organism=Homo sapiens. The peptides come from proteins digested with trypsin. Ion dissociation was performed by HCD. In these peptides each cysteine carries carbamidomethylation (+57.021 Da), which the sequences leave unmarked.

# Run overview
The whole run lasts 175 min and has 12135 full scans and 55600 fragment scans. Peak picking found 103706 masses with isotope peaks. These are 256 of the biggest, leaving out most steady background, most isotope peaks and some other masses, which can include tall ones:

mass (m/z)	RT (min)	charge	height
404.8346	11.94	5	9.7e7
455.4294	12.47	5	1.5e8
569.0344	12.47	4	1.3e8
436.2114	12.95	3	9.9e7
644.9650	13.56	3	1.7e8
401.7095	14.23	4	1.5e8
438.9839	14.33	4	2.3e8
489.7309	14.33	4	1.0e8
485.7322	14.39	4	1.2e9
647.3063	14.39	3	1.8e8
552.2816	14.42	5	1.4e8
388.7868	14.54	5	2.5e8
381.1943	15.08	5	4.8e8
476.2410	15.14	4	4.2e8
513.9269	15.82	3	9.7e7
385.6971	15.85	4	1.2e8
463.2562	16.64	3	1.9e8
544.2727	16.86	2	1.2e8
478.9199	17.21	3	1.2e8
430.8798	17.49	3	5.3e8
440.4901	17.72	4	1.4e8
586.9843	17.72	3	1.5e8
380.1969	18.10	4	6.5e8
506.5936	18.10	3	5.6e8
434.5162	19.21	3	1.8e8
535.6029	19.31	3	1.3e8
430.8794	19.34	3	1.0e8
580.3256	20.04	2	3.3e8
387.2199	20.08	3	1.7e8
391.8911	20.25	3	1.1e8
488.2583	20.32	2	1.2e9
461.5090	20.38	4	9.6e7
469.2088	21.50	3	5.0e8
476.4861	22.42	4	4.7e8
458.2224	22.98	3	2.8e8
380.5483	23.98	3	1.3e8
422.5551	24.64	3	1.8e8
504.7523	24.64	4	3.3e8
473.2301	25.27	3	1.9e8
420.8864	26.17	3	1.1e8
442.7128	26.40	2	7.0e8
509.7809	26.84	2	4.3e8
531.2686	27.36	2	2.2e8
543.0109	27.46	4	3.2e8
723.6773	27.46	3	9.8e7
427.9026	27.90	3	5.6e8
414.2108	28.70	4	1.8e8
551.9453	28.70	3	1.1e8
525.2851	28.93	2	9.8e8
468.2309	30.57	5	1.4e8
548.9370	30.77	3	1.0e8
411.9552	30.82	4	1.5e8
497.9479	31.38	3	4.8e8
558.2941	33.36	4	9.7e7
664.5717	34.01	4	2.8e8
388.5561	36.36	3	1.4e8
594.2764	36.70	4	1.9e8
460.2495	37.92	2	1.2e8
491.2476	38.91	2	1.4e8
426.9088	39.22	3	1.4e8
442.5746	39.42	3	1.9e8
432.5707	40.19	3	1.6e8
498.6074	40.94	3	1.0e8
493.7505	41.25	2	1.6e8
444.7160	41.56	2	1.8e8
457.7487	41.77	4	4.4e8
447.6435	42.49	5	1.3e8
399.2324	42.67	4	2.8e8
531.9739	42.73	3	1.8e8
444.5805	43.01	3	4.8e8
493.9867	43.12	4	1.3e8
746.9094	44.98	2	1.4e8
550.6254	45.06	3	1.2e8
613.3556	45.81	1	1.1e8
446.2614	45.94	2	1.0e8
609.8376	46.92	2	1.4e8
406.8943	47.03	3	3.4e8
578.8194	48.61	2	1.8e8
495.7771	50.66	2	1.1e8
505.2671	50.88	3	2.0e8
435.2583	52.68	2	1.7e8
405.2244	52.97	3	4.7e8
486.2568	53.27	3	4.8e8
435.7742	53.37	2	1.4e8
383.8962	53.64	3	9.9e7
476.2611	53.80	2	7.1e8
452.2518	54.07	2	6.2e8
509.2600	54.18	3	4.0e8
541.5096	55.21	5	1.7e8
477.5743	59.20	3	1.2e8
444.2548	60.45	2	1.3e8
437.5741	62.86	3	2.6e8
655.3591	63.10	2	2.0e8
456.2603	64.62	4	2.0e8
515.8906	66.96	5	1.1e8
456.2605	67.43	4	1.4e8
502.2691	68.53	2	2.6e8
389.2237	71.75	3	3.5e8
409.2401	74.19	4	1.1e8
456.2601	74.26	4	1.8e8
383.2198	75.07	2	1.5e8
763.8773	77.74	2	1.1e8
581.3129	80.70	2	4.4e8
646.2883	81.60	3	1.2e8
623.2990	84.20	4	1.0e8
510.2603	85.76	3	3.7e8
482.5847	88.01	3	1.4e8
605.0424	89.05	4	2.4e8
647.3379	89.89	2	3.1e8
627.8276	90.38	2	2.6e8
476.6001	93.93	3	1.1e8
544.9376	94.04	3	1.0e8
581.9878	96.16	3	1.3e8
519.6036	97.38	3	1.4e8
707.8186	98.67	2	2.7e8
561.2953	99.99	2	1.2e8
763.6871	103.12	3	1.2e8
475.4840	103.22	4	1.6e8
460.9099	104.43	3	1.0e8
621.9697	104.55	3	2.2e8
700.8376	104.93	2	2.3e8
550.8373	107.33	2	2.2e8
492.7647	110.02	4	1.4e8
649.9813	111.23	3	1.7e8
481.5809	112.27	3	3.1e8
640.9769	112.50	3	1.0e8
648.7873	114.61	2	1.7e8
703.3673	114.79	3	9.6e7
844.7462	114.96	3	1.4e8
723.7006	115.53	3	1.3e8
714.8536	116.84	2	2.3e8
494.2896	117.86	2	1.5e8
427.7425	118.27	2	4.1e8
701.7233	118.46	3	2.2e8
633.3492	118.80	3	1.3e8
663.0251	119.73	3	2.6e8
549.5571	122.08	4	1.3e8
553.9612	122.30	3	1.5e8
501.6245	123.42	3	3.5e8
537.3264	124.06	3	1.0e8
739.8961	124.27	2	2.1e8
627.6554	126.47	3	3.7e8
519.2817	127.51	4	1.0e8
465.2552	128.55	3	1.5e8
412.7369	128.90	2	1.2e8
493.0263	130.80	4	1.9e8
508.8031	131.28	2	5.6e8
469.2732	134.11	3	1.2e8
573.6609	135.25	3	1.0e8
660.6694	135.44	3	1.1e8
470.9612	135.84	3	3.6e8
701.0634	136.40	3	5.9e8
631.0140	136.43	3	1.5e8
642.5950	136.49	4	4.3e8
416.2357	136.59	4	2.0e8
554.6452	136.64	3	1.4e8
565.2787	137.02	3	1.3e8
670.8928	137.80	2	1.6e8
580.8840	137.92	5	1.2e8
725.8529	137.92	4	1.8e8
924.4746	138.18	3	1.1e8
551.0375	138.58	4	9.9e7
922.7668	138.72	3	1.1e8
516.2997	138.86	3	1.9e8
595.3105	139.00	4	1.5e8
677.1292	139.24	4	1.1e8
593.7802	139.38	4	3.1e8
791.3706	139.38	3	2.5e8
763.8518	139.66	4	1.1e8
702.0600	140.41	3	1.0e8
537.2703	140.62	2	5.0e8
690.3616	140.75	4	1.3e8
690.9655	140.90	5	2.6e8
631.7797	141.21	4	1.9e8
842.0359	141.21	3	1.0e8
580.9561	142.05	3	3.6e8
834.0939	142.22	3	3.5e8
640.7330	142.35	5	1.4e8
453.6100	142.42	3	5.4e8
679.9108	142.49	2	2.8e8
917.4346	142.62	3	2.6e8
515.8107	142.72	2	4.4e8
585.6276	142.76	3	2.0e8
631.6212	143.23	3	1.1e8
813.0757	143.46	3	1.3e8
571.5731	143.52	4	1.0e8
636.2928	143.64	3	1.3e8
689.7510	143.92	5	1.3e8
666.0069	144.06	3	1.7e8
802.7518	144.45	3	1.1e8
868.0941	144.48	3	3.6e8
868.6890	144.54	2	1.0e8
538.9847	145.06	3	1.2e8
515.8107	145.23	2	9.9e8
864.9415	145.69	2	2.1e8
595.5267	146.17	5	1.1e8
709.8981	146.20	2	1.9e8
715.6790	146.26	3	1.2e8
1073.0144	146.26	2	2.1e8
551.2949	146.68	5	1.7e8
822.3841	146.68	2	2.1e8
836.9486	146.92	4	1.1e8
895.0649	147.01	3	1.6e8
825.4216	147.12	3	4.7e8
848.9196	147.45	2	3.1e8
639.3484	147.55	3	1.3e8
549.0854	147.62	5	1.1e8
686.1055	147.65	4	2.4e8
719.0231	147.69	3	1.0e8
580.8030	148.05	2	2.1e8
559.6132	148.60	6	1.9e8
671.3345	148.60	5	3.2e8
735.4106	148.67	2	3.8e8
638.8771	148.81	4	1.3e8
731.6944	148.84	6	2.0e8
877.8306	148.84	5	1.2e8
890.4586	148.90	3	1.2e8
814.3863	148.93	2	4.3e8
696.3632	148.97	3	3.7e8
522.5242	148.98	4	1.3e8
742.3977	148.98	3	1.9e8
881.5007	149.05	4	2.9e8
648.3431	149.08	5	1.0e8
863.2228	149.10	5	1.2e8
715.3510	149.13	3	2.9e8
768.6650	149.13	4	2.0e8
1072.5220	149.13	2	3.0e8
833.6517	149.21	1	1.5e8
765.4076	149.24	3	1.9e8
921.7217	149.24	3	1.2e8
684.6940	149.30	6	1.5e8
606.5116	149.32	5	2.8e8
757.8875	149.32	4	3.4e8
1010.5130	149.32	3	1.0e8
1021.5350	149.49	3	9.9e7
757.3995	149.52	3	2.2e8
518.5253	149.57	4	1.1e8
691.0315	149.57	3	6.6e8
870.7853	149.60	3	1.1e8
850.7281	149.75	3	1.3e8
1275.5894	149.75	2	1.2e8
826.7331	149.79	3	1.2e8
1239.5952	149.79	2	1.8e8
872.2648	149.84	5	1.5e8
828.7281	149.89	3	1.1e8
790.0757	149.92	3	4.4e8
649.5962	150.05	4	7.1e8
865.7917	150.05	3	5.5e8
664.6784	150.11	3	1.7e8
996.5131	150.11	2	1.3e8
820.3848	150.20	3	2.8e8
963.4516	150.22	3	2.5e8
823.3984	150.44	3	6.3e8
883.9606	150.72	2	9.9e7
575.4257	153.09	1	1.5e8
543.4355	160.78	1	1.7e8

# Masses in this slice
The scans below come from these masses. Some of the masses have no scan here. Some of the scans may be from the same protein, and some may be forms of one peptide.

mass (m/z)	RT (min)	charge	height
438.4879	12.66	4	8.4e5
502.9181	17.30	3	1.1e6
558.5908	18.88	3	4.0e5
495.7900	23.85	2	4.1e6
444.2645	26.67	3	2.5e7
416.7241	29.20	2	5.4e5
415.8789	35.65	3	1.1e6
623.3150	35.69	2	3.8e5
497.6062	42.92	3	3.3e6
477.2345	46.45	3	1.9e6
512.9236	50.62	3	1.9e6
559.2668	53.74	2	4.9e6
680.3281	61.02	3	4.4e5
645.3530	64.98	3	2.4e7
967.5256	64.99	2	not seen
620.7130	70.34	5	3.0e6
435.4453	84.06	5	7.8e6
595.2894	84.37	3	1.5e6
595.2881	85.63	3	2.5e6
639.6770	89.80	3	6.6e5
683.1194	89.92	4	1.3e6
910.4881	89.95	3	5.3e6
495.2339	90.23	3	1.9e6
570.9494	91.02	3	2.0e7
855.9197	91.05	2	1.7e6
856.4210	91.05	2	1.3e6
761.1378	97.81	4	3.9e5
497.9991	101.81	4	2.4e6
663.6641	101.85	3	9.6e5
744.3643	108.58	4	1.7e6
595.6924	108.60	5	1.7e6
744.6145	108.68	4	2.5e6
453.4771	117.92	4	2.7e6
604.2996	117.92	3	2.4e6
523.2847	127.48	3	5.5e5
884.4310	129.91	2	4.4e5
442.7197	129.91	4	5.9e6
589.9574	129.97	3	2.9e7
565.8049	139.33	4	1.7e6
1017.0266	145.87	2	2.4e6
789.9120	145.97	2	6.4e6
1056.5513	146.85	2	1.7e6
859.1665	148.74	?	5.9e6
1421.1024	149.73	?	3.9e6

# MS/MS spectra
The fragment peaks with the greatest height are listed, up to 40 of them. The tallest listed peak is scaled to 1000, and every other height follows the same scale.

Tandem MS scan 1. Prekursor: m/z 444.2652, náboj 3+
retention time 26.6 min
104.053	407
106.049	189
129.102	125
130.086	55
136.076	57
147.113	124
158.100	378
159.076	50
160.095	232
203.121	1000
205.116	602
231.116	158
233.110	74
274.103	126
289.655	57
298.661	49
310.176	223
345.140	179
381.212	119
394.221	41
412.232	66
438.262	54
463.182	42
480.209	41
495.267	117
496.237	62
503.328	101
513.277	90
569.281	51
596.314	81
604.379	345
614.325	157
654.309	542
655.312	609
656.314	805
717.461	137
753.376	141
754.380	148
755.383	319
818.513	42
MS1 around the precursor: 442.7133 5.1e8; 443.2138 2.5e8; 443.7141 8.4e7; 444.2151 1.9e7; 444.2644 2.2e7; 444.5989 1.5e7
Interpretation: RAPSTTLTLRSK
Match probability: 0.99
Runners-up: none found
Assigned peaks:
147.113 y1 +K
503.328 y4 +LRS
604.379 y5 +T
717.461 y6 +L
818.513 y7 +T
412.232 b4
513.277 b5 +T
614.325 b6 +T
129.102 y1-H2O
130.086 y1-NH3
394.221 b4-H2O
495.267 b5-H2O
596.314 b6-H2O
298.661 b6-H2O++
438.262 precursor-H2O+++
Probable co-eluting peptide: MVSADAYK [z=2] - b2 231.116, y2 310.176, y3 381.212, y4 496.237, y6 654.309, y7 753.376

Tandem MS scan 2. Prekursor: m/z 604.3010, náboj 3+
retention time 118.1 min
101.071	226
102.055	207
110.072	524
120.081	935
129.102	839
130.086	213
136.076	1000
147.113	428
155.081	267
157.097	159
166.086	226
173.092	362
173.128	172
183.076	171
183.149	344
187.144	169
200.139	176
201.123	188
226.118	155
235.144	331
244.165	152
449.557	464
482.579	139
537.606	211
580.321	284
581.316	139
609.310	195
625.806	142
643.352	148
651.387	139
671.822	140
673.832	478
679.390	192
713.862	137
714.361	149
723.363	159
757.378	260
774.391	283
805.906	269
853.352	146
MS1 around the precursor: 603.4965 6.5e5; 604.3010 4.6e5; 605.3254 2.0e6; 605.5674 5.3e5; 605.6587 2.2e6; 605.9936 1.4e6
Interpretation: EAPSIENHFRVHEVF
Match probability: 0.90
Runners-up: none found
Assigned peaks:
166.086 y1 +F
713.862 y11++
757.378 y12++ +S
805.906 y13++ +P
537.606 y13+++
183.076 b2-H2O
102.055 a1
173.092 a2
110.072 imm. H
120.081 imm. F
714.361 y11++ isotope

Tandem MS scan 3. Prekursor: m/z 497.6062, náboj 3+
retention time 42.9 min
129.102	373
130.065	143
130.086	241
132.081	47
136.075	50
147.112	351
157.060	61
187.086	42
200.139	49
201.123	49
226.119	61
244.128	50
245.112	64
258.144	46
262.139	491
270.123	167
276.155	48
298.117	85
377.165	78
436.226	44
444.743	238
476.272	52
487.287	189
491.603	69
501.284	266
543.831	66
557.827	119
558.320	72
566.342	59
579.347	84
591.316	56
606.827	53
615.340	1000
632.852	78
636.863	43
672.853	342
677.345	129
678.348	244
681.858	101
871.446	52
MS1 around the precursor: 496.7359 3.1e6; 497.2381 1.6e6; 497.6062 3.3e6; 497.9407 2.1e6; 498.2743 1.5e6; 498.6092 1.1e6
Interpretation: RRVYAQNLIDDK
Match probability: 0.90
Runners-up: none found
Assigned peaks:
147.112 y1 +K
262.139 y2 +D
377.165 y3 +D
444.743 b7++
501.284 b8++ +L
557.827 b9++ +I
615.340 b10++ +D
672.853 b11++ +D
129.102 y1-H2O
130.086 y1-NH3
244.128 y2-H2O
245.112 y2-NH3
871.446 b7-NH3
436.226 b7-NH3++
606.827 b10-NH3++
491.603 precursor-H2O+++
136.075 imm. Y

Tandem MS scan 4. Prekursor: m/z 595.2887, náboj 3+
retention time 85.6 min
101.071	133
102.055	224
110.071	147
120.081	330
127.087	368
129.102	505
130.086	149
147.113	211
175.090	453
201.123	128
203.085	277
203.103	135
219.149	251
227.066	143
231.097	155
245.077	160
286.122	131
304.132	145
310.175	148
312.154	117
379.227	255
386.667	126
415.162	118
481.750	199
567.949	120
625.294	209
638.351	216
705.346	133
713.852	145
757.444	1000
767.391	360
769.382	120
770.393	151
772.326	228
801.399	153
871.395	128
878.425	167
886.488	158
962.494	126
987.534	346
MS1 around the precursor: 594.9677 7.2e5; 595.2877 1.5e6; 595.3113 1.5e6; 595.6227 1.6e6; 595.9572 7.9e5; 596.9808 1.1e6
Interpretation: EDIERM[+15.9949]VQEAEKYK
Match probability: 0.90
Runners-up: none found
Assigned peaks:
147.113 y1 +K
310.175 y2 +Y
638.351 y5 +AEK
767.391 y6 +E
713.852 y11++
770.393 y12++ +I
245.077 b2 +ED
129.102 y1-H2O
130.086 y1-NH3
878.425 y7-NH3
227.066 b2-H2O
625.294 b5-H2O
772.326 b6-H2O
386.667 b6-H2O++
871.395 b7-H2O
102.055 a1
101.071 imm. Q
Probable co-eluting peptide: AMTEPSALIEK [z=2] - b2 203.085, b3 304.132, y7 757.444, y8 886.488, y9 987.534

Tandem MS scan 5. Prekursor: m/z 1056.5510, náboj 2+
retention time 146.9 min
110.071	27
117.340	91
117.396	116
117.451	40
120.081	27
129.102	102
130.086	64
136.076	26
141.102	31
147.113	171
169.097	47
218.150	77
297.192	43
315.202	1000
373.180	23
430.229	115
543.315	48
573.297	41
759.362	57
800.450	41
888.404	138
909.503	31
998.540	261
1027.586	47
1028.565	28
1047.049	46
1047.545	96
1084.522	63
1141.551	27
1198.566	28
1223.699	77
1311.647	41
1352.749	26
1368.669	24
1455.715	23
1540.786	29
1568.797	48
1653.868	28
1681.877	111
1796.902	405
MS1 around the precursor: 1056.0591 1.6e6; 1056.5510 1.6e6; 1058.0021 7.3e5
Interpretation: DTRSLGEEPVGGLGSLLDPAK selected as M+1
Match probability: 0.99
Runners-up: none found
Assigned peaks:
147.113 y1 +K
218.150 y2 +A
315.202 y3 +P
430.229 y4 +D
543.315 y5 +L
800.450 y8 +GSL
1027.586 y11 +GGL
1223.699 y13 +PV
1352.749 y14 +E
998.540 y20++
373.180 b3 +DTR
573.297 b5 +SL
759.362 b7 +GE
888.404 b8 +E
1084.522 b10 +PV
1141.551 b11 +G
1198.566 b12 +G
1311.647 b13 +L
1368.669 b14 +G
1455.715 b15 +S
1568.797 b16 +L
1681.877 b17 +L
1796.902 b18 +D
129.102 y1-H2O
130.086 y1-NH3
297.192 y3-H2O
1540.786 a16
1047.049 precursor-H2O++
1047.545 precursor-NH3++
141.102 int(PA-CO)
169.097 int(PA)

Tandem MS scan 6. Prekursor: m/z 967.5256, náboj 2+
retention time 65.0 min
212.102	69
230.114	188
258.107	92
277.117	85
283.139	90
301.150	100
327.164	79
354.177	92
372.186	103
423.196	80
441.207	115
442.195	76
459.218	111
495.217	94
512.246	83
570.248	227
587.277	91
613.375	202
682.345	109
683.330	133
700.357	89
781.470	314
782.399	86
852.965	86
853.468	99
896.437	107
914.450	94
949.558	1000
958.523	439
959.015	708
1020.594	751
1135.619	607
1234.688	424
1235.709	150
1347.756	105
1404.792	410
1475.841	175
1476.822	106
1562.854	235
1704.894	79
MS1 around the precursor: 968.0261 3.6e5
Interpretation: QTAASAGLVDAPAPAPAAARK
Match probability: 0.99
Runners-up: none found
Assigned peaks:
613.375 y6
781.470 y8 +PA
949.558 y10 +PA
1020.594 y11 +A
1135.619 y12 +D
1234.688 y13 +V
1347.756 y14 +L
1404.792 y15 +G
1475.841 y16 +A
1562.854 y17 +S
852.965 y19++ +AA
230.114 b2 +QT
301.150 b3 +A
372.186 b4 +A
459.218 b5 +S
587.277 b7 +AG
700.357 b8 +L
914.450 b10 +VD
212.102 b2-H2O
283.139 b3-H2O
354.177 b4-H2O
441.207 b5-H2O
442.195 b5-NH3
512.246 b6-H2O
570.248 b7-NH3
682.345 b8-H2O
683.330 b8-NH3
782.399 b9-NH3
896.437 b10-H2O
958.523 precursor-H2O++
959.015 precursor-NH3++
853.468 y19++ isotope

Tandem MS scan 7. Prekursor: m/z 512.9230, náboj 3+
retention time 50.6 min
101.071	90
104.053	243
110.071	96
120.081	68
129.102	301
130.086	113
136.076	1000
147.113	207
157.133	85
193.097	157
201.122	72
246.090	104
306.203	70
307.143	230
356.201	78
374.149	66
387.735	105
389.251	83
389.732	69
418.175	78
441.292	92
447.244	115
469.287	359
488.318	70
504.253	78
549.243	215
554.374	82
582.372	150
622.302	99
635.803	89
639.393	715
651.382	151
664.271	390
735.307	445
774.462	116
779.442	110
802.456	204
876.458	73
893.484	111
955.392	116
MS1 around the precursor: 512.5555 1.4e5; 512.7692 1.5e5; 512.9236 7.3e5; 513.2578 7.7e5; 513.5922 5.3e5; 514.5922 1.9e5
Interpretation: QRALLGYADNQCK
Match probability: 0.99
Runners-up: none found
Assigned peaks:
147.113 y1 +K
307.143 y2 +C
549.243 y4 +NQ
664.271 y5 +D
735.307 y6 +A
955.392 y8 +GY
356.201 b3 +QRA
469.287 b4 +L
582.372 b5 +L
639.393 b6 +G
802.456 b7 +Y
129.102 y1-H2O
130.086 y1-NH3
418.175 y3-NH3
101.071 a1
441.292 a4
554.374 a5
774.462 a7
136.076 imm. Y

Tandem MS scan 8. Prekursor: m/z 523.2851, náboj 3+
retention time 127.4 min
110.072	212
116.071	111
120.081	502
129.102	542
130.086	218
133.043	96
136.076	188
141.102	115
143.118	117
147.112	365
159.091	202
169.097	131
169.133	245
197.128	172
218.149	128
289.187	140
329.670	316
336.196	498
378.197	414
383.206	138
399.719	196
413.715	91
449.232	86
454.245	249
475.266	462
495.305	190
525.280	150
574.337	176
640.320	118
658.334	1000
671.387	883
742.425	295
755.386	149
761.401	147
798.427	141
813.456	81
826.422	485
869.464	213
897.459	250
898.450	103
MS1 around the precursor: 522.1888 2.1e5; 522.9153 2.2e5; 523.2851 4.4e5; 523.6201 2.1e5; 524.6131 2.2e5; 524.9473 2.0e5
Interpretation: CLRLDPAAPVWAAK
Match probability: 0.99
Runners-up: none found
Assigned peaks:
147.112 y1 +K
218.149 y2 +A
289.187 y3 +A
475.266 y4 +W
574.337 y5 +V
671.387 y6 +P
336.196 y6++
742.425 y7 +A
813.456 y8 +A
658.334 b5
329.670 b5++
755.386 b6 +P
378.197 b6++
826.422 b7 +A
413.715 b7++
897.459 b8 +A
449.232 b8++
129.102 y1-H2O
130.086 y1-NH3
640.320 b5-H2O
133.043 a1
798.427 a7
869.464 a8
141.102 int(PA-CO)
169.097 int(PA)
169.133 int(PV-CO)
197.128 int(PV)
383.206 int(PVW)
454.245 int(APVW)
525.280 int(PVWAA)
159.091 imm. W

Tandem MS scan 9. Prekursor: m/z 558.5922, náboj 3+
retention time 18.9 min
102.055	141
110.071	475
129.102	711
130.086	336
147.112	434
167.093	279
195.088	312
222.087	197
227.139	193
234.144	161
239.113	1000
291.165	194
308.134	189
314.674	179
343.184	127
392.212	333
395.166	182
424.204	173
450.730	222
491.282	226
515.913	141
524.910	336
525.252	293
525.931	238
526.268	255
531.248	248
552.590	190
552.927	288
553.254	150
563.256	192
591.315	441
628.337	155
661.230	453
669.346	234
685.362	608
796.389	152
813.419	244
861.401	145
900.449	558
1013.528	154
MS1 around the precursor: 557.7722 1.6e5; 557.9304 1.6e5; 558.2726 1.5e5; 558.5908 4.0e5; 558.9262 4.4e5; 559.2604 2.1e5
Interpretation: THSS[+79.9663]PALSQGHVTGSK
Match probability: 0.50
Runners-up: THS[+79.9663]SPALSQGHVTGSK, probability 0.50
The doubt is over which residue is modified.
Assigned peaks (best match):
147.112 y1 +K
234.144 y2 +S
291.165 y3 +G
392.212 y4 +T
491.282 y5 +V
628.337 y6 +H
314.674 y6++
685.362 y7 +G
343.184 y7++
813.419 y8 +Q
900.449 y9 +S
450.730 y9++
1013.528 y10 +L
591.315 y12++ +PA
524.910 y15+++ +HSS[+79.9663]
239.113 b2 +TH
661.230 b6
129.102 y1-H2O
130.086 y1-NH3
796.389 y8-NH3
669.346 y14-H3PO4++
308.134 b3-H2O
395.166 b4-H3PO4
563.256 b6-H3PO4
525.931 precursor-H3PO4+++
552.590 precursor-H2O+++
167.093 int(GH-CO)
195.088 int(GH)
110.071 imm. H
526.268 precursor-H3PO4+++ isotope
552.927 precursor-H2O+++ isotope

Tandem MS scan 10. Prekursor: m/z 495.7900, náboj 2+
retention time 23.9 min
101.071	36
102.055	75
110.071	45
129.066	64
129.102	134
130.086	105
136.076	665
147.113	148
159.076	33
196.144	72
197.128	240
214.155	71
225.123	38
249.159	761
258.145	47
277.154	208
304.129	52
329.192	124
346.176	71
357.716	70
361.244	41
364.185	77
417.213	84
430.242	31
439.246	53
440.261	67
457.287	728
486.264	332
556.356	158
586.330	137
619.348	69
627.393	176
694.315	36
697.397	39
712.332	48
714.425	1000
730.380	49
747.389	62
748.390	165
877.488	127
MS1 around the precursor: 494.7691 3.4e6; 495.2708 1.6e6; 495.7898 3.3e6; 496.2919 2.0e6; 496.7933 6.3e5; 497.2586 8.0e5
Interpretation: LYSAVPGRK
Match probability: 0.99
Runners-up: none found
Assigned peaks:
147.113 y1 +K
457.287 y4 +PGR
556.356 y5 +V
627.393 y6 +A
714.425 y7 +S
357.716 y7++
877.488 y8 +Y
439.246 y8++
277.154 b2 +LY
364.185 b3 +S
129.102 y1-H2O
130.086 y1-NH3
440.261 y4-NH3
697.397 y7-NH3
430.242 y8-H2O++
346.176 b3-H2O
417.213 b4-H2O
249.159 a2
159.076 int(SA)
197.128 int(VP)
258.145 int(SAV)
136.076 imm. Y

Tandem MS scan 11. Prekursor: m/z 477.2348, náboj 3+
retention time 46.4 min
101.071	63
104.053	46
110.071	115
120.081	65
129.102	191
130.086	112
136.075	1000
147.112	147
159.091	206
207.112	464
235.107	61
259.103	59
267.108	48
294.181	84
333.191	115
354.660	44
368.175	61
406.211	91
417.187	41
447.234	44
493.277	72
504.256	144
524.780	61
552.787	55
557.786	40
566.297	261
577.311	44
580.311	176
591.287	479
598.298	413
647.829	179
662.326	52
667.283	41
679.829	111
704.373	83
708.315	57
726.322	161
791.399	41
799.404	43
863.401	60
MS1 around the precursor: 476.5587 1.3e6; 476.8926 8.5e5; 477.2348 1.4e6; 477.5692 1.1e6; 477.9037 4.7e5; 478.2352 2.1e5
Interpretation: AYM[+15.9949]RTSISGNWK
Match probability: 0.99
Runners-up: none found
Assigned peaks:
147.112 y1 +K
333.191 y2 +W
447.234 y3 +N
504.256 y4 +G
591.287 y5 +S
704.373 y6 +I
791.399 y7 +S
524.780 y9++ +RT
598.298 y10++ +M[+15.9949]
679.829 y11++ +Y
235.107 b2 +AY
726.322 b6
129.102 y1-H2O
130.086 y1-NH3
566.297 y10-CH4SO++
647.829 y11-CH4SO++
662.326 b6-CH4SO
708.315 b6-H2O
354.660 b6-H2O++
207.112 a2
259.103 int(SGN)
104.053 imm. M
136.075 imm. Y
159.091 imm. W

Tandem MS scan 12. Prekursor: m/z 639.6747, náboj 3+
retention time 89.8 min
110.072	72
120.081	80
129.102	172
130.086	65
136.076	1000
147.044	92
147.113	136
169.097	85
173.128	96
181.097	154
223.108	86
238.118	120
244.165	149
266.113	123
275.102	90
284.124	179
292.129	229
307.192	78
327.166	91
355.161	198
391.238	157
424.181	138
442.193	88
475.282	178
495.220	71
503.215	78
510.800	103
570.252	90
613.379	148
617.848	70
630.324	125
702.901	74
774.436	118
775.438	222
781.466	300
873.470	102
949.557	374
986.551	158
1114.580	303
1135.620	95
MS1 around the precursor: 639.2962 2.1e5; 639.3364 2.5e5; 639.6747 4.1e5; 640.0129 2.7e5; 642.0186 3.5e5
Against scan 6, the neutral mass is about 17.03 Da lighter. The peaks in common include that scan's y6, y8, y10 and y12. Shifted by that mass: that scan's b3 to 284.124, b4 to 355.161, b5 to 442.193, b7 to 570.252.
Interpretation: [-17.0265]-QTAASAGLVDAPAPAPAAARK
Match probability: 0.99
Runners-up: none found
Assigned peaks:
147.113 y1 +K
613.379 y6
307.192 y6++
781.466 y8 +PA
391.238 y8++
949.557 y10 +PA
475.282 y10++
510.800 y11++ +A
1135.620 y12 +D
617.848 y13++ +V
702.901 y15++ +GL
284.124 b3 +[-17.0265]-QTA
355.161 b4 +A
442.193 b5 +S
570.252 b7 +AG
129.102 y1-H2O
130.086 y1-NH3
266.113 b3-H2O
424.181 b5-H2O
495.220 b6-H2O
327.166 a4
169.097 int(AP)

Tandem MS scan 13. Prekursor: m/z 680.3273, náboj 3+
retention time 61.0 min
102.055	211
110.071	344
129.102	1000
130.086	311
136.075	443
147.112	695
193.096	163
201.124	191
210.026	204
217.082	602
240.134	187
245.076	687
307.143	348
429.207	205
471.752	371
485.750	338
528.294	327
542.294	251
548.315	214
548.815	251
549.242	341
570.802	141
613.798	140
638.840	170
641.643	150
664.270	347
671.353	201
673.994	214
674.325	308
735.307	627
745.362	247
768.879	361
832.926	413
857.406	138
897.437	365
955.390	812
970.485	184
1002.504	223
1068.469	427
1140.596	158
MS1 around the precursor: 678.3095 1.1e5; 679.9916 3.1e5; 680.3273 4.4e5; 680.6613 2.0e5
Interpretation: DEEKQRALLGYADNQCK selected as M+1
Match probability: 0.99
Runners-up: none found
Assigned peaks:
147.112 y1 +K
307.143 y2 +C
549.242 y4 +NQ
664.270 y5 +D
735.307 y6 +A
955.390 y8 +GY
1068.469 y9 +L
768.879 y13++
832.926 y14++ +K
245.076 b2 +DE
857.406 b7
429.207 b7++
970.485 b8 +L
485.750 b8++
542.294 b9++ +L
1140.596 b10 +G
570.802 b10++
745.362 b13++ +YAD
129.102 y1-H2O
130.086 y1-NH3
217.082 a2
673.994 precursor-H2O+++
102.055 imm. E
136.075 imm. Y
674.325 precursor-H2O+++ isotope

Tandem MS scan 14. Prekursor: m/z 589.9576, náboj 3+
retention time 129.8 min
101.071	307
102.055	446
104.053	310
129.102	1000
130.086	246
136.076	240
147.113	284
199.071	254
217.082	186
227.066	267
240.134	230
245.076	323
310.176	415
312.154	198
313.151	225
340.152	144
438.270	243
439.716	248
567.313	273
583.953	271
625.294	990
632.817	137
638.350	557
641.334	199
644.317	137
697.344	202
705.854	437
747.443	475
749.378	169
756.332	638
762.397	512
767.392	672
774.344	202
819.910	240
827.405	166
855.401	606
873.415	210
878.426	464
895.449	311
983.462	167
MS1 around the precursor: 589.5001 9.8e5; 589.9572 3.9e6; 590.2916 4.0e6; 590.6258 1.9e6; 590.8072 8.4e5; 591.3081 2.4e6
Against scan 4, this peptide measures about 15.99 Da lighter. Shared peaks include scan 4's b2, y1, y2, y5 and y6. Shifted by that mass, divided by the ion's charge: scan 4's y11++ to 705.854, y12++ to 762.397.
Interpretation: EDIERMVQEAEKYK
Match probability: 0.99
Runners-up: none found
Assigned peaks:
147.113 y1 +K
310.176 y2 +Y
438.270 y3 +K
567.313 y4 +E
638.350 y5 +A
767.392 y6 +E
895.449 y7 +Q
641.334 y10++ +RMV
705.854 y11++ +E
762.397 y12++ +I
819.910 y13++ +D
245.076 b2 +ED
774.344 b6
873.415 b7 +V
129.102 y1-H2O
130.086 y1-NH3
749.378 y6-H2O
878.426 y7-NH3
439.716 y7-NH3++
632.817 y10-NH3++
697.344 y11-NH3++
227.066 b2-H2O
340.152 b3-H2O
625.294 b5-H2O
313.151 b5-H2O++
756.332 b6-H2O
855.401 b7-H2O
983.462 b8-H2O
102.055 a1
217.082 a2
583.953 precursor-H2O+++
101.071 imm. Q
104.053 imm. M
136.076 imm. Y

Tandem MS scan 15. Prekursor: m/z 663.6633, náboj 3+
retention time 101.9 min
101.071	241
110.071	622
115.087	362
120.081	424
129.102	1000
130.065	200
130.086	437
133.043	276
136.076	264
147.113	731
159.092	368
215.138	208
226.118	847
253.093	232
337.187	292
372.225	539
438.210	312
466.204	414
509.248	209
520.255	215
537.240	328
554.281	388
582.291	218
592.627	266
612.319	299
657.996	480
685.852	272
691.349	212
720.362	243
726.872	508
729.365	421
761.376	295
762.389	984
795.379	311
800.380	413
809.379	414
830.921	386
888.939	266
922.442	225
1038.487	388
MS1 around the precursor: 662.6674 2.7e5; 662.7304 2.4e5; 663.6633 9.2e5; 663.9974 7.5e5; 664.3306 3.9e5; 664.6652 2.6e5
Interpretation: GGVDHAAAFGRIAFSCPQK
Match probability: 0.99
Runners-up: none found
Assigned peaks:
147.113 y1 +K
372.225 y3 +PQ
691.349 y12++
726.872 y13++ +A
762.389 y14++ +A
830.921 y15++ +H
592.627 y16+++ +D
466.204 b5
537.240 b6 +A
520.255 b11++
612.319 b13++ +IA
685.852 b14++ +F
729.365 b15++ +S
809.379 b16++ +C
129.102 y1-H2O
130.086 y1-NH3
720.362 b15-H2O++
800.380 b16-H2O++
438.210 a5
509.248 a6
226.118 int(PQ)
253.093 int(DH)
101.071 imm. Q
110.071 imm. H
120.081 imm. F
133.043 imm. C(cam)

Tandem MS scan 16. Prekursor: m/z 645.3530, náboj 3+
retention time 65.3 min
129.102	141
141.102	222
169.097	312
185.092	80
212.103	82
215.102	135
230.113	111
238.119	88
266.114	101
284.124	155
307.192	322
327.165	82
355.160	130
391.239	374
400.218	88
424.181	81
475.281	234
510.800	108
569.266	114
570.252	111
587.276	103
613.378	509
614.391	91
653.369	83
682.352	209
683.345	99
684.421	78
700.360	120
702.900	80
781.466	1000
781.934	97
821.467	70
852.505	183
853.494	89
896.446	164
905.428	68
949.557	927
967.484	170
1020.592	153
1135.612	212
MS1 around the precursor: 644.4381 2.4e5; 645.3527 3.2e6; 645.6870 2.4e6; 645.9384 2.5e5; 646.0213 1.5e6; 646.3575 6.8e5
The same neutral mass as scan 6, at another charge and at about the same time. Shared peaks include that scan's b2, b7, b8, y6, y8, y10, y11 and y12.
Interpretation: QTAASAGLVDAPAPAPAAARK
Match probability: 0.99
Runners-up: none found
Assigned peaks:
613.378 y6
307.192 y6++
781.466 y8 +PA
391.239 y8++
852.505 y9 +A
949.557 y10 +P
475.281 y10++
1020.592 y11 +A
510.800 y11++
1135.612 y12 +D
702.900 y15++ +GLV
781.934 y17++ +SA
230.113 b2 +QT
587.276 b7
700.360 b8 +L
129.102 y1-H2O
212.103 b2-H2O
284.124 b3-NH3
355.160 b4-NH3
569.266 b7-H2O
570.252 b7-NH3
682.352 b8-H2O
896.446 b10-H2O
967.484 b11-H2O
141.102 int(AP-CO)
169.097 int(AP)
215.102 int(VD)

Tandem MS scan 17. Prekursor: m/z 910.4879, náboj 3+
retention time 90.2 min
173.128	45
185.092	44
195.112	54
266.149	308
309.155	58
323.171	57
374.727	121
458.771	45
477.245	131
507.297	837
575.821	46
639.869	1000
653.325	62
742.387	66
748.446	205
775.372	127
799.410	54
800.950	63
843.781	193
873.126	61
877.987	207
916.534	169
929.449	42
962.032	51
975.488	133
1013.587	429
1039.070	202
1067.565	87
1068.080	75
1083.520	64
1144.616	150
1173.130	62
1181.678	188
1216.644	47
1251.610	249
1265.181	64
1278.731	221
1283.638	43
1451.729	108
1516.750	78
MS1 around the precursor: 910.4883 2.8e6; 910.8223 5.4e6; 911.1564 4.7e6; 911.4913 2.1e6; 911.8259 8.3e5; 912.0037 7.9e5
Interpretation: ISPSGPGGPGPAPGPGPAPPAPPAPPPRGPK
Match probability: 0.99
Runners-up: none found
Assigned peaks:
748.446 y7
374.727 y7++
916.534 y9 +PA
458.771 y9++
1013.587 y10 +P
507.297 y10++
1181.678 y12 +PA
1278.731 y13 +P
639.869 y13++
800.950 y17++
877.987 y19++ +PG
962.032 y21++ +PA
1039.070 y23++ +PG
1144.616 y26++ +PGG
1173.130 y27++ +G
1216.644 y28++ +S
1265.181 y29++ +P
843.781 y29+++
653.325 b8
975.488 b12
1283.638 b16
1451.729 b18 +PA
173.128 a2
185.092 int(SP)
195.112 int(PP)
266.149 int(PAP)
309.155 int(PGGP)
323.171 int(PGPA)
477.245 int(PGPAPG)

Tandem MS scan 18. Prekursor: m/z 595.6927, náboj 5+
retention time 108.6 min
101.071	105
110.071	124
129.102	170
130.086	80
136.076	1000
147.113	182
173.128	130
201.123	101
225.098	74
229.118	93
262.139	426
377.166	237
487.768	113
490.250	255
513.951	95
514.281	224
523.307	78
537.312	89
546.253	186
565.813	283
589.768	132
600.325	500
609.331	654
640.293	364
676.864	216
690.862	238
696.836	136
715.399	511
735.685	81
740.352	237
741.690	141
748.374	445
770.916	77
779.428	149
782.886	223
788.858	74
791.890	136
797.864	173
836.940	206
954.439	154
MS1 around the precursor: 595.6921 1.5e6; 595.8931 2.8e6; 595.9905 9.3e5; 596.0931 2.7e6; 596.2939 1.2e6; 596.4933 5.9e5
Interpretation: RLFRHYTVGSYDSLTSHSDYVIDDK
Match probability: 0.99
Runners-up: none found
Assigned peaks:
147.113 y1 +K
262.139 y2 +D
377.166 y3 +D
490.250 y4 +I
954.439 y8
546.253 y9++ +H
589.768 y10++ +S
640.293 y11++ +T
696.836 y12++ +L
740.352 y13++ +S
797.864 y14++ +D
487.768 b7++
565.813 b9++ +VG
609.331 b10++ +S
690.862 b11++ +Y
748.374 b12++ +D
791.890 b13++ +S
741.690 b19+++
129.102 y1-H2O
130.086 y1-NH3
788.858 y14-H2O++
600.325 b10-H2O++
782.886 b13-H2O++
173.128 int(TV-CO)
201.123 int(TV)
225.098 int(SH)
229.118 int(ID)
110.071 imm. H
136.076 imm. Y

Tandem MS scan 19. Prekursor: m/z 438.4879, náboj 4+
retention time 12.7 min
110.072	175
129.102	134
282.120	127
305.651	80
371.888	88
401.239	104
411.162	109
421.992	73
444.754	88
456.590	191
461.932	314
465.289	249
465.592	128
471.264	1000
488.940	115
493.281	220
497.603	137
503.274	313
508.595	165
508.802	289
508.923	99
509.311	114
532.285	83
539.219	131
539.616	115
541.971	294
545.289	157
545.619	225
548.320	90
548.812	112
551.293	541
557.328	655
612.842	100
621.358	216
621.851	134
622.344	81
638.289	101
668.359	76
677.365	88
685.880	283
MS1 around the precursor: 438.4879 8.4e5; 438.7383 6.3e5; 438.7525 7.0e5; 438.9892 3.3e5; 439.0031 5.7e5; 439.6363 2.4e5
Interpretation: VGSHEQPSGATLQRRK
Match probability: 0.99
Runners-up: none found
Assigned peaks:
465.289 y8++
508.802 y9++ +S
557.328 y10++ +P
371.888 y10+++
621.358 y11++ +Q
685.880 y12++ +E
503.274 y13+++ +H
532.285 y14+++ +S
551.293 y15+++ +G
638.289 b6
548.320 y10-H2O++
548.812 y10-NH3++
612.842 y11-NH3++
677.365 y12-NH3++
129.102 a2
282.120 int(GSH)
411.162 int(GSHE)
110.072 imm. H

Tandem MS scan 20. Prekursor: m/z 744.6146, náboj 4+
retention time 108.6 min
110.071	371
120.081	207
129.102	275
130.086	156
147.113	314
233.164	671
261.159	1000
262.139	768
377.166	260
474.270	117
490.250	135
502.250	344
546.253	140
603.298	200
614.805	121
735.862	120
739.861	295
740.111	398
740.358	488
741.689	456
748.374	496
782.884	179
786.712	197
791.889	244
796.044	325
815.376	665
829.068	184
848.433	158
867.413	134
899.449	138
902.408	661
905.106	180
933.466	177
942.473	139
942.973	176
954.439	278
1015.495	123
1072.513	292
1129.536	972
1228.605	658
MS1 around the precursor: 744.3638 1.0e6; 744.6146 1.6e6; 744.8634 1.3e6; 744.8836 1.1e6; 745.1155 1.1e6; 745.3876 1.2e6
Interpretation: RLFRHYTVGSYDSLTSHSDYVIDDK selected as M+1
Match probability: 0.99
Runners-up: none found
Assigned peaks:
147.113 y1 +K
262.139 y2 +D
377.166 y3 +D
490.250 y4 +I
867.413 y7 +DYV
954.439 y8 +S
546.253 y9++ +H
740.358 y13++
748.374 b12++
791.889 b13++ +S
848.433 b14++ +L
942.473 b16++ +TS
741.689 b19+++ +HSD
796.044 b20+++ +Y
829.068 b21+++ +V
905.106 b23+++ +ID
129.102 y1-H2O
130.086 y1-NH3
782.884 b13-H2O++
933.466 b16-H2O++
739.861 precursor-H2O++++
740.111 precursor-NH3++++
233.164 int(LF-CO)
261.159 int(LF)
110.071 imm. H
120.081 imm. F
942.973 b16++ isotope

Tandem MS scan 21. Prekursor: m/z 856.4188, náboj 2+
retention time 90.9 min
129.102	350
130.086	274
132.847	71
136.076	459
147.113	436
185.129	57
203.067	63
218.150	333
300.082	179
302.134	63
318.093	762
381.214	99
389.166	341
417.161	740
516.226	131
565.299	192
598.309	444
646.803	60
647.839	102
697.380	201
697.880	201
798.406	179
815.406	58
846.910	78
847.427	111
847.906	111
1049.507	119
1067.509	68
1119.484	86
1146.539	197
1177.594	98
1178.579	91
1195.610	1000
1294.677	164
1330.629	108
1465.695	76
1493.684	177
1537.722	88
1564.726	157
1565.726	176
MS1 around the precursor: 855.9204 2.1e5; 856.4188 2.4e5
Interpretation: DSDVVPFRETPSYAK selected as M+1
Match probability: 0.99
Runners-up: none found
Assigned peaks:
147.113 y1 +K
218.150 y2 +A
381.214 y3 +Y
565.299 y5 +PS
1195.610 y10
598.309 y10++
1294.677 y11 +V
647.839 y11++
697.380 y12++ +V
798.406 y14++ +SD
203.067 b2 +DS
318.093 b3 +D
417.161 b4 +V
516.226 b5 +V
1146.539 b10
1330.629 b12 +PS
1493.684 b13 +Y
1564.726 b14 +A
129.102 y1-H2O
130.086 y1-NH3
1177.594 y10-H2O
1178.579 y10-NH3
300.082 b3-H2O
389.166 a4
1465.695 a13
846.910 precursor-H2O++
302.134 int(SDV)
136.076 imm. Y
697.880 y12++ isotope
1565.726 b14 isotope

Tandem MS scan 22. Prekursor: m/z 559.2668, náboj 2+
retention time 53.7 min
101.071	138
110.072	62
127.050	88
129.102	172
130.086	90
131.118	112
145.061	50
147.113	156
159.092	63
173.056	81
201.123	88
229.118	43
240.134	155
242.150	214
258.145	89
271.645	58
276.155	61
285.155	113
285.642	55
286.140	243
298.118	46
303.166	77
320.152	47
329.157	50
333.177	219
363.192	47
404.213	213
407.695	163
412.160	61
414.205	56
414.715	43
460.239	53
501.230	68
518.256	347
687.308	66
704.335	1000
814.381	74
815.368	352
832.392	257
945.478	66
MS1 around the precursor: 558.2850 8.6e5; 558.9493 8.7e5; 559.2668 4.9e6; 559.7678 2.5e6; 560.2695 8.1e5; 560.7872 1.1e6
Interpretation: GDLQWNAGEK
Match probability: 0.99
Runners-up: none found
Assigned peaks:
147.113 y1 +K
276.155 y2 +E
333.177 y3 +G
404.213 y4 +A
518.256 y5 +N
704.335 y6 +W
832.392 y7 +Q
945.478 y8 +L
173.056 b2 +GD
286.140 b3 +L
129.102 y1-H2O
130.086 y1-NH3
501.230 y5-NH3
687.308 y6-NH3
814.381 y7-H2O
815.368 y7-NH3
407.695 y7-H2O++
145.061 a2
258.145 a3
201.123 int(DL-CO)
229.118 int(DL)
242.150 int(LQ)
101.071 imm. Q
159.092 imm. W

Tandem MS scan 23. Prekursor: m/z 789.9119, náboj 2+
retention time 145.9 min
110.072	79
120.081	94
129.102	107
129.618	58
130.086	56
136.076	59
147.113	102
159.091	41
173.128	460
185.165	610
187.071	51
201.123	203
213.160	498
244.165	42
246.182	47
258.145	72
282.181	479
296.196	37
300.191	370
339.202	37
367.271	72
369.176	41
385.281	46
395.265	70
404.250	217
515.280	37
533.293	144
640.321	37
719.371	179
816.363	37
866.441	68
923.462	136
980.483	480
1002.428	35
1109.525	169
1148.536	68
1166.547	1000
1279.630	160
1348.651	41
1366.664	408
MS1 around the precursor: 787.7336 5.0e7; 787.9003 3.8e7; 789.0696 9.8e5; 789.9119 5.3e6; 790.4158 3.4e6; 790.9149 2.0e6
Interpretation: VLSIGEGGFWEGTVK
Match probability: 0.99
Runners-up: none found
Assigned peaks:
147.113 y1 +K
246.182 y2 +V
404.250 y4 +GT
533.293 y5 +E
719.371 y6 +W
866.441 y7 +F
923.462 y8 +G
980.483 y9 +G
1109.525 y10 +E
1166.547 y11 +G
1279.630 y12 +I
640.321 y12++
1366.664 y13 +S
213.160 b2 +VL
300.191 b3 +S
129.102 y1-H2O
130.086 y1-NH3
515.280 y5-H2O
1148.536 y11-H2O
1348.651 y13-H2O
282.181 b3-H2O
395.265 b4-H2O
185.165 a2
173.128 int(LS-CO)
187.071 int(GE)
201.123 int(LS)
258.145 int(SIG)
120.081 imm. F
159.091 imm. W

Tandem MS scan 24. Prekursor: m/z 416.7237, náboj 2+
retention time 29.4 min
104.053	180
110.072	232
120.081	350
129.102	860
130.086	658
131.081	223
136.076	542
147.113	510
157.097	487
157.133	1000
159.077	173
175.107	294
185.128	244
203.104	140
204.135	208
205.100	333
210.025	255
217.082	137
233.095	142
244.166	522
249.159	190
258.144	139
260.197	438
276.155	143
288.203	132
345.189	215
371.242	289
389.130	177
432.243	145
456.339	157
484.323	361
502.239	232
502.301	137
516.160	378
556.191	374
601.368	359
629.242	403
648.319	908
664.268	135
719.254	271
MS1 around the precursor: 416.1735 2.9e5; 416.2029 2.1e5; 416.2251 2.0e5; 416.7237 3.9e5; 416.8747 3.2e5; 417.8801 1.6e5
Interpretation: ALSEGDLK
Match probability: 0.65
Runners-up: ALKDEEK, probability 0.30
The evidence is split between these peptides.
Assigned peaks (best match):
147.113 y1 +K
260.197 y2 +L
432.243 y4 +GD
648.319 y6 +SE
185.128 b2 +AL
129.102 y1-H2O
130.086 y1-NH3
157.133 a2
244.166 a3
389.130 int(SEGD)

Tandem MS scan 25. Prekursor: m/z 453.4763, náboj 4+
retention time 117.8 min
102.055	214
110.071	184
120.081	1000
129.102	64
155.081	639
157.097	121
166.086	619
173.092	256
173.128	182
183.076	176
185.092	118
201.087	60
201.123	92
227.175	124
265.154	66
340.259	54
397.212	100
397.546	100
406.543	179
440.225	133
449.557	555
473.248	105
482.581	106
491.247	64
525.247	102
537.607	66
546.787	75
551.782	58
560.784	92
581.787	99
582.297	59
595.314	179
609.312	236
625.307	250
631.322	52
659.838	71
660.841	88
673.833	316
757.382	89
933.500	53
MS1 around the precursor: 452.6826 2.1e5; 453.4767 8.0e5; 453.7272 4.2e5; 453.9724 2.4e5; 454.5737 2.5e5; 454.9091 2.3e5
The same neutral mass as scan 2, at another charge and at about the same time. Recurring here: that scan's y1, y12++ and y13+++.
Interpretation: EAPSIENHFRVHEVF
Match probability: 0.90
Runners-up: none found
Assigned peaks:
166.086 y1 +F
265.154 y2 +V
933.500 y7
757.382 y12++
537.607 y13+++ +P
201.087 b2 +EA
183.076 b2-H2O
102.055 a1
173.092 a2
110.071 imm. H
120.081 imm. F

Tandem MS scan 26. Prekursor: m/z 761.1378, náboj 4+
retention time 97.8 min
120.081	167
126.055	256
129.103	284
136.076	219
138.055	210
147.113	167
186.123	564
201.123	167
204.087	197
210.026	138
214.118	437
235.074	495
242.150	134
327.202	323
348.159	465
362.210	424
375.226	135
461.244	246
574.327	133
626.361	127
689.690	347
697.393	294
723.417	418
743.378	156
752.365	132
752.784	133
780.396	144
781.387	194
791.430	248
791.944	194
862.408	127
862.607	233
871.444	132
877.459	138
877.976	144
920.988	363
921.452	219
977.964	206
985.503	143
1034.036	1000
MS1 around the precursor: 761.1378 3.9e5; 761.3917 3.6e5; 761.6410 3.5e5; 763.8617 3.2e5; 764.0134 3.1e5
Interpretation: SM[+15.9949]IILQDSAPESGDAPRPPPAATPPERPK
Match probability: 0.90
Runners-up: none found
Assigned peaks:
147.113 y1 +K
626.361 y5
723.417 y6 +P
362.210 y6++
920.988 y18++
985.503 y19++ +E
1034.036 y20++ +P
689.690 y20+++
235.074 b2 +SM[+15.9949]
348.159 b3 +I
461.244 b4 +I
574.327 b5 +L
129.103 y1-H2O
242.150 int(LQ)

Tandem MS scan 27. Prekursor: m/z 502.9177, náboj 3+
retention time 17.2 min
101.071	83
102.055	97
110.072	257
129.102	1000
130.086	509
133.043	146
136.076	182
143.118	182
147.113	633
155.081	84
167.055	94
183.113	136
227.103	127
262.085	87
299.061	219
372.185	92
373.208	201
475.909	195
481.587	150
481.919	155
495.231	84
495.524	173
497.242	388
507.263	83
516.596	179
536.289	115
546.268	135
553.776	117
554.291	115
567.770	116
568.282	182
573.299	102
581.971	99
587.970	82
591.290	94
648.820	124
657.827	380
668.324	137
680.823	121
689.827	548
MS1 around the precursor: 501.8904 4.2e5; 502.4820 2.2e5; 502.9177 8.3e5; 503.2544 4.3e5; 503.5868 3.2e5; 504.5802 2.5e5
Interpretation: KGADGVMRTM[+15.9949]APEK
Match probability: 0.50
Runners-up: KGADGVM[+15.9949]RTMAPEK, probability 0.40
The doubt is over which residue is modified.
Assigned peaks (best match):
147.113 y1 +K
373.208 y3 +PE
591.290 y5 +M[+15.9949]A
568.282 y10++
689.827 y13++ +GAD
372.185 b4
567.770 b11++
680.823 b13++ +PE
129.102 y1-H2O
130.086 y1-NH3
657.827 y13-CH4SO++
481.587 precursor-CH4SO+++
497.242 precursor-NH3+++
102.055 imm. E
481.919 precursor-CH4SO+++ isotope

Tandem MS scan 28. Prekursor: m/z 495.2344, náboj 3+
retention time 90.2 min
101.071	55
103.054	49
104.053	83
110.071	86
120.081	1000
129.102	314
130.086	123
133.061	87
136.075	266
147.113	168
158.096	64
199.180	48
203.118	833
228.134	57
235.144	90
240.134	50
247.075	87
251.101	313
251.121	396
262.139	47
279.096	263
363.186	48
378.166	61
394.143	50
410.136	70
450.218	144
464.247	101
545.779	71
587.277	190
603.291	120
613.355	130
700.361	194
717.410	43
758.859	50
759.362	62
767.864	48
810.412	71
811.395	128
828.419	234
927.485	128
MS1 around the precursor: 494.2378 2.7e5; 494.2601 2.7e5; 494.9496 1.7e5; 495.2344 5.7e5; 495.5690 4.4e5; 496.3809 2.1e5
Interpretation: FMDYVQLHSTDK
Match probability: 0.99
Runners-up: none found
Assigned peaks:
147.113 y1 +K
262.139 y2 +D
363.186 y3 +T
450.218 y4 +S
587.277 y5 +H
700.361 y6 +L
828.419 y7 +Q
927.485 y8 +V
464.247 y8++
545.779 y9++ +Y
603.291 y10++ +D
394.143 b3 +FMD
129.102 y1-H2O
130.086 y1-NH3
810.412 y7-H2O
811.395 y7-NH3
251.121 a2
228.134 int(VQ)
247.075 int(MD)
251.101 int(DY-CO)
279.096 int(DY)
378.166 int(DYV)
410.136 int(MDY)
101.071 imm. Q
104.053 imm. M
110.071 imm. H
120.081 imm. F
136.075 imm. Y

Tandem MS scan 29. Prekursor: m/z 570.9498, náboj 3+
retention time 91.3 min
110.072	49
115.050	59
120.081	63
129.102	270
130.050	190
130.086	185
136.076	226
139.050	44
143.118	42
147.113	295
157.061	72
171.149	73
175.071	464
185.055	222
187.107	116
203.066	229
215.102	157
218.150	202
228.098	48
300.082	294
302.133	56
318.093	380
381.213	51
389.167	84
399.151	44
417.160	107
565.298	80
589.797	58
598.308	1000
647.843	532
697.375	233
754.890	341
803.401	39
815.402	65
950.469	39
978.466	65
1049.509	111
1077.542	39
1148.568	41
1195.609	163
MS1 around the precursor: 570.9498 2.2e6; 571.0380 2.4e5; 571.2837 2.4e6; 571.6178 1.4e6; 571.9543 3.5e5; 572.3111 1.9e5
Interpretation: DSDVVPFRETPSYAK
Match probability: 0.99
Runners-up: none found
Assigned peaks:
147.113 y1 +K
218.150 y2 +A
381.213 y3 +Y
565.298 y5 +PS
1195.609 y10
598.308 y10++
647.843 y11++ +V
697.375 y12++ +V
754.890 y13++ +D
203.066 b2 +DS
318.093 b3 +D
417.160 b4 +V
129.102 y1-H2O
130.086 y1-NH3
589.797 y10-NH3++
185.055 b2-H2O
300.082 b3-H2O
399.151 b4-H2O
175.071 a2
389.167 a4
187.107 int(DV-CO)
215.102 int(DV)
302.133 int(SDV)
120.081 imm. F
136.076 imm. Y

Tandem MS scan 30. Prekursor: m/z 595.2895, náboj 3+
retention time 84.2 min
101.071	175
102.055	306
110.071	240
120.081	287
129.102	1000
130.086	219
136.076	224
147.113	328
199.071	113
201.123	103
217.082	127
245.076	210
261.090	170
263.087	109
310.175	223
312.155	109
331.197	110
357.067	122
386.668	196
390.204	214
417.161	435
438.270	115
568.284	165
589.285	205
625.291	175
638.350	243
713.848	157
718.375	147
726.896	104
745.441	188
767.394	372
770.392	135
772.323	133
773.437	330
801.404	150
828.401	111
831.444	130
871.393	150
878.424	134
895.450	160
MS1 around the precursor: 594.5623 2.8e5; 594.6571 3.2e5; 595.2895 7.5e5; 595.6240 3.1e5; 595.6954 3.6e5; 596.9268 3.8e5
Same precursor as scan 4. The peaks in common include scan 4's b2, y1, y2, y5, y6, y11++ and y12++.
Interpretation: EDIERM[+15.9949]VQEAEKYK
Match probability: 0.99
Runners-up: none found
Assigned peaks:
147.113 y1 +K
310.175 y2 +Y
438.270 y3 +K
638.350 y5 +AE
767.394 y6 +E
895.450 y7 +Q
713.848 y11++
770.392 y12++ +I
245.076 b2 +ED
129.102 y1-H2O
130.086 y1-NH3
878.424 y7-NH3
625.291 b5-H2O
772.323 b6-H2O
386.668 b6-H2O++
871.393 b7-H2O
102.055 a1
217.082 a2
589.285 precursor-H2O+++
101.071 imm. Q
136.076 imm. Y

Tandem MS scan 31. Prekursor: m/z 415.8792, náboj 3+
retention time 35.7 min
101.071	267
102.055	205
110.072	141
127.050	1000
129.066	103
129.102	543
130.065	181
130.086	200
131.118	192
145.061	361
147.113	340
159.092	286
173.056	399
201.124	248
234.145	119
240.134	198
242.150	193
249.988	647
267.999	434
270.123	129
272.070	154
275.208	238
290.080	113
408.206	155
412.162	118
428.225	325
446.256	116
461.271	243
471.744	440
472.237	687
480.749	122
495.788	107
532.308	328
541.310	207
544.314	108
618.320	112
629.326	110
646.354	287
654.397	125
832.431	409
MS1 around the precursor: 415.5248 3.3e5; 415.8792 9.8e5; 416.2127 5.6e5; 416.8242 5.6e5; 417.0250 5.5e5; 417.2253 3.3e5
Against scan 22, the neutral mass is about 128.10 Da heavier. Shared peaks include that scan's b2 and y1. Moved by the same mass: that scan's y3 to 461.271 (y4 here), y4 to 532.308 (y5 here), y5 to 646.354 (y6 here), y6 to 832.431 (y7 here).
Interpretation: GDLQWNAGEKK
Match probability: 0.99
Runners-up: none found
Assigned peaks:
147.113 y1 +K
275.208 y2 +K
461.271 y4 +GE
532.308 y5 +A
646.354 y6 +N
832.431 y7 +W
480.749 y8++ +Q
173.056 b2 +GD
129.102 y1-H2O
130.086 y1-NH3
629.326 y6-NH3
408.206 y7-NH3++
471.744 y8-H2O++
472.237 y8-NH3++
145.061 a2
129.066 int(AG)
242.150 int(LQ)
101.071 imm. Q
102.055 imm. E
159.092 imm. W

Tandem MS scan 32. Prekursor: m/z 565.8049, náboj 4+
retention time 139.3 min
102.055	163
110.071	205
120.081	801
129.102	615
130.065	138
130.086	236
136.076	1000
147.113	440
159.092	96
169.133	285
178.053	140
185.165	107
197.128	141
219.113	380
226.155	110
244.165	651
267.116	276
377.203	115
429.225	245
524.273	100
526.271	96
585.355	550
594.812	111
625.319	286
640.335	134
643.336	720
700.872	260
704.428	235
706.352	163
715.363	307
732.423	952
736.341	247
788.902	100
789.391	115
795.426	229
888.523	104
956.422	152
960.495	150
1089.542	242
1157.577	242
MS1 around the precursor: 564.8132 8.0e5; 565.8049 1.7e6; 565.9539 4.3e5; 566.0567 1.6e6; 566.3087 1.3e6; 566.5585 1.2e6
Interpretation: MRIIAFVGSPVEDNEKDLVK
Match probability: 0.90
Runners-up: none found
Assigned peaks:
147.113 y1 +K
960.495 y8
1089.542 y9 +E
594.812 y10++ +V
643.336 y11++ +P
429.225 y11+++
715.363 y13++ +GS
585.355 b5
732.423 b6 +F
129.102 y1-H2O
130.086 y1-NH3
706.352 y13-H2O++
704.428 a6
169.133 int(PV-CO)
197.128 int(PV)
219.113 int(AF)
102.055 imm. E
120.081 imm. F

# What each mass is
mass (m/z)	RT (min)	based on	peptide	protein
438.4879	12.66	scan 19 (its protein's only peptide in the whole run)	VGSHEQPSGATLQRRK	MTSS2 (rests on one peptide)
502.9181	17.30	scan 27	KGADGVMRTM[+15.9949]APEK (site uncertain)	SNAP91
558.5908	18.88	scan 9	THSS[+79.9663]PALSQGHVTGSK (site uncertain)	PSD2
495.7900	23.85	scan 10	LYSAVPGRK	SHANK3
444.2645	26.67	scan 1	RAPSTTLTLRSK	SHANK3
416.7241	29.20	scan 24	ALSEGDLK (uncertain)	PSD2, if the peptide is right
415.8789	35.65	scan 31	GDLQWNAGEKK	SNAP91
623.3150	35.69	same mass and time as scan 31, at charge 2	GDLQWNAGEKK	SNAP91
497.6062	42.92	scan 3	RRVYAQNLIDDK	SHANK3
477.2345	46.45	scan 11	AYM[+15.9949]RTSISGNWK	SYN2 (or a close relative)
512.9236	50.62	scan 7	QRALLGYADNQCK	GLOD4
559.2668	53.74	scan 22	GDLQWNAGEK	SNAP91
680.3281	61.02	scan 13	DEEKQRALLGYADNQCK selected as M+1	GLOD4
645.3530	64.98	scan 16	QTAASAGLVDAPAPAPAAARK	SYN2
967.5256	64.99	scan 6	QTAASAGLVDAPAPAPAAARK	SYN2
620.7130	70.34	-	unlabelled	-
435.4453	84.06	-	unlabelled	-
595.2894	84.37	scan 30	EDIERM[+15.9949]VQEAEKYK	HSPA8
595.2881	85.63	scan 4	EDIERM[+15.9949]VQEAEKYK	HSPA8
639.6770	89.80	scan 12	[-17.0265]-QTAASAGLVDAPAPAPAAARK	SYN2
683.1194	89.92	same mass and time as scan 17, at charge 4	ISPSGPGGPGPAPGPGPAPPAPPAPPPRGPK	SHANK3
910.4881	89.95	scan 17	ISPSGPGGPGPAPGPGPAPPAPPAPPPRGPK	SHANK3
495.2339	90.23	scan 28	FMDYVQLHSTDK	SHANK3
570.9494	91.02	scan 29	DSDVVPFRETPSYAK	SHANK3
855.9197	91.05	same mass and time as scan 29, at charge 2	DSDVVPFRETPSYAK	SHANK3
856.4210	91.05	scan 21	DSDVVPFRETPSYAK selected as M+1	SHANK3
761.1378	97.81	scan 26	SM[+15.9949]IILQDSAPESGDAPRPPPAATPPERPK	SHANK3
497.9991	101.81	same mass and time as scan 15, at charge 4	GGVDHAAAFGRIAFSCPQK	GLOD4
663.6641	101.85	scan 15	GGVDHAAAFGRIAFSCPQK	GLOD4
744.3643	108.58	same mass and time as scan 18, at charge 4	RLFRHYTVGSYDSLTSHSDYVIDDK	SHANK3
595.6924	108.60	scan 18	RLFRHYTVGSYDSLTSHSDYVIDDK	SHANK3
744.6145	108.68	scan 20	RLFRHYTVGSYDSLTSHSDYVIDDK selected as M+1	SHANK3
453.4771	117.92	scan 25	EAPSIENHFRVHEVF	C2orf69
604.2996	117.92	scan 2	EAPSIENHFRVHEVF	C2orf69
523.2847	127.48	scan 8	CLRLDPAAPVWAAK	SHANK3
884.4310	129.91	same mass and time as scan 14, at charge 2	EDIERMVQEAEKYK	HSPA8
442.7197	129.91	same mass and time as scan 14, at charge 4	EDIERMVQEAEKYK	HSPA8
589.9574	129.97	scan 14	EDIERMVQEAEKYK	HSPA8
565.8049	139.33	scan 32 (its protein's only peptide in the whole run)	MRIIAFVGSPVEDNEKDLVK	PSMD4 (rests on one peptide)
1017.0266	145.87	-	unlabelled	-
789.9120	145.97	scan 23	VLSIGEGGFWEGTVK	SHANK3
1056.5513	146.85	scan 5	DTRSLGEEPVGGLGSLLDPAK selected as M+1	SHANK3
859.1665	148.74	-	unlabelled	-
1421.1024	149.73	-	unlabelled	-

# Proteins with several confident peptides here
- Scans 1, 3, 5, 8, 10, 17, 18, 20, 21, 23, 26, 28 and 29: 11 peptides of SH3 and multiple ankyrin repeat domains protein 3 (SHANK3, Q9BYB0). These scans cover residues 98-111, 169-180, 194-205, 415-429, 509-539, 542-550, 575-589, 621-645, 758-769, 966-994 and 1582-1602 of its 1806 residues.
- Scans 6, 11, 12 and 16: 2 peptides of Synapsin-2 (SYN2, Q92777). These scans cover residues 92-112 and 325-336 of its 582 residues. 1 of the peptides could also come from a close relative.
- Scans 7, 13 and 15: 3 peptides of Glyoxalase domain-containing protein 4 (GLOD4, Q9HC38). These scans cover residues 182-198 and 206-224 of its 313 residues.
- Scans 22, 27 and 31: 3 peptides of Clathrin coat assembly protein AP180 (SNAP91, O60641). These scans cover residues 150-163 and 778-788 of its 907 residues.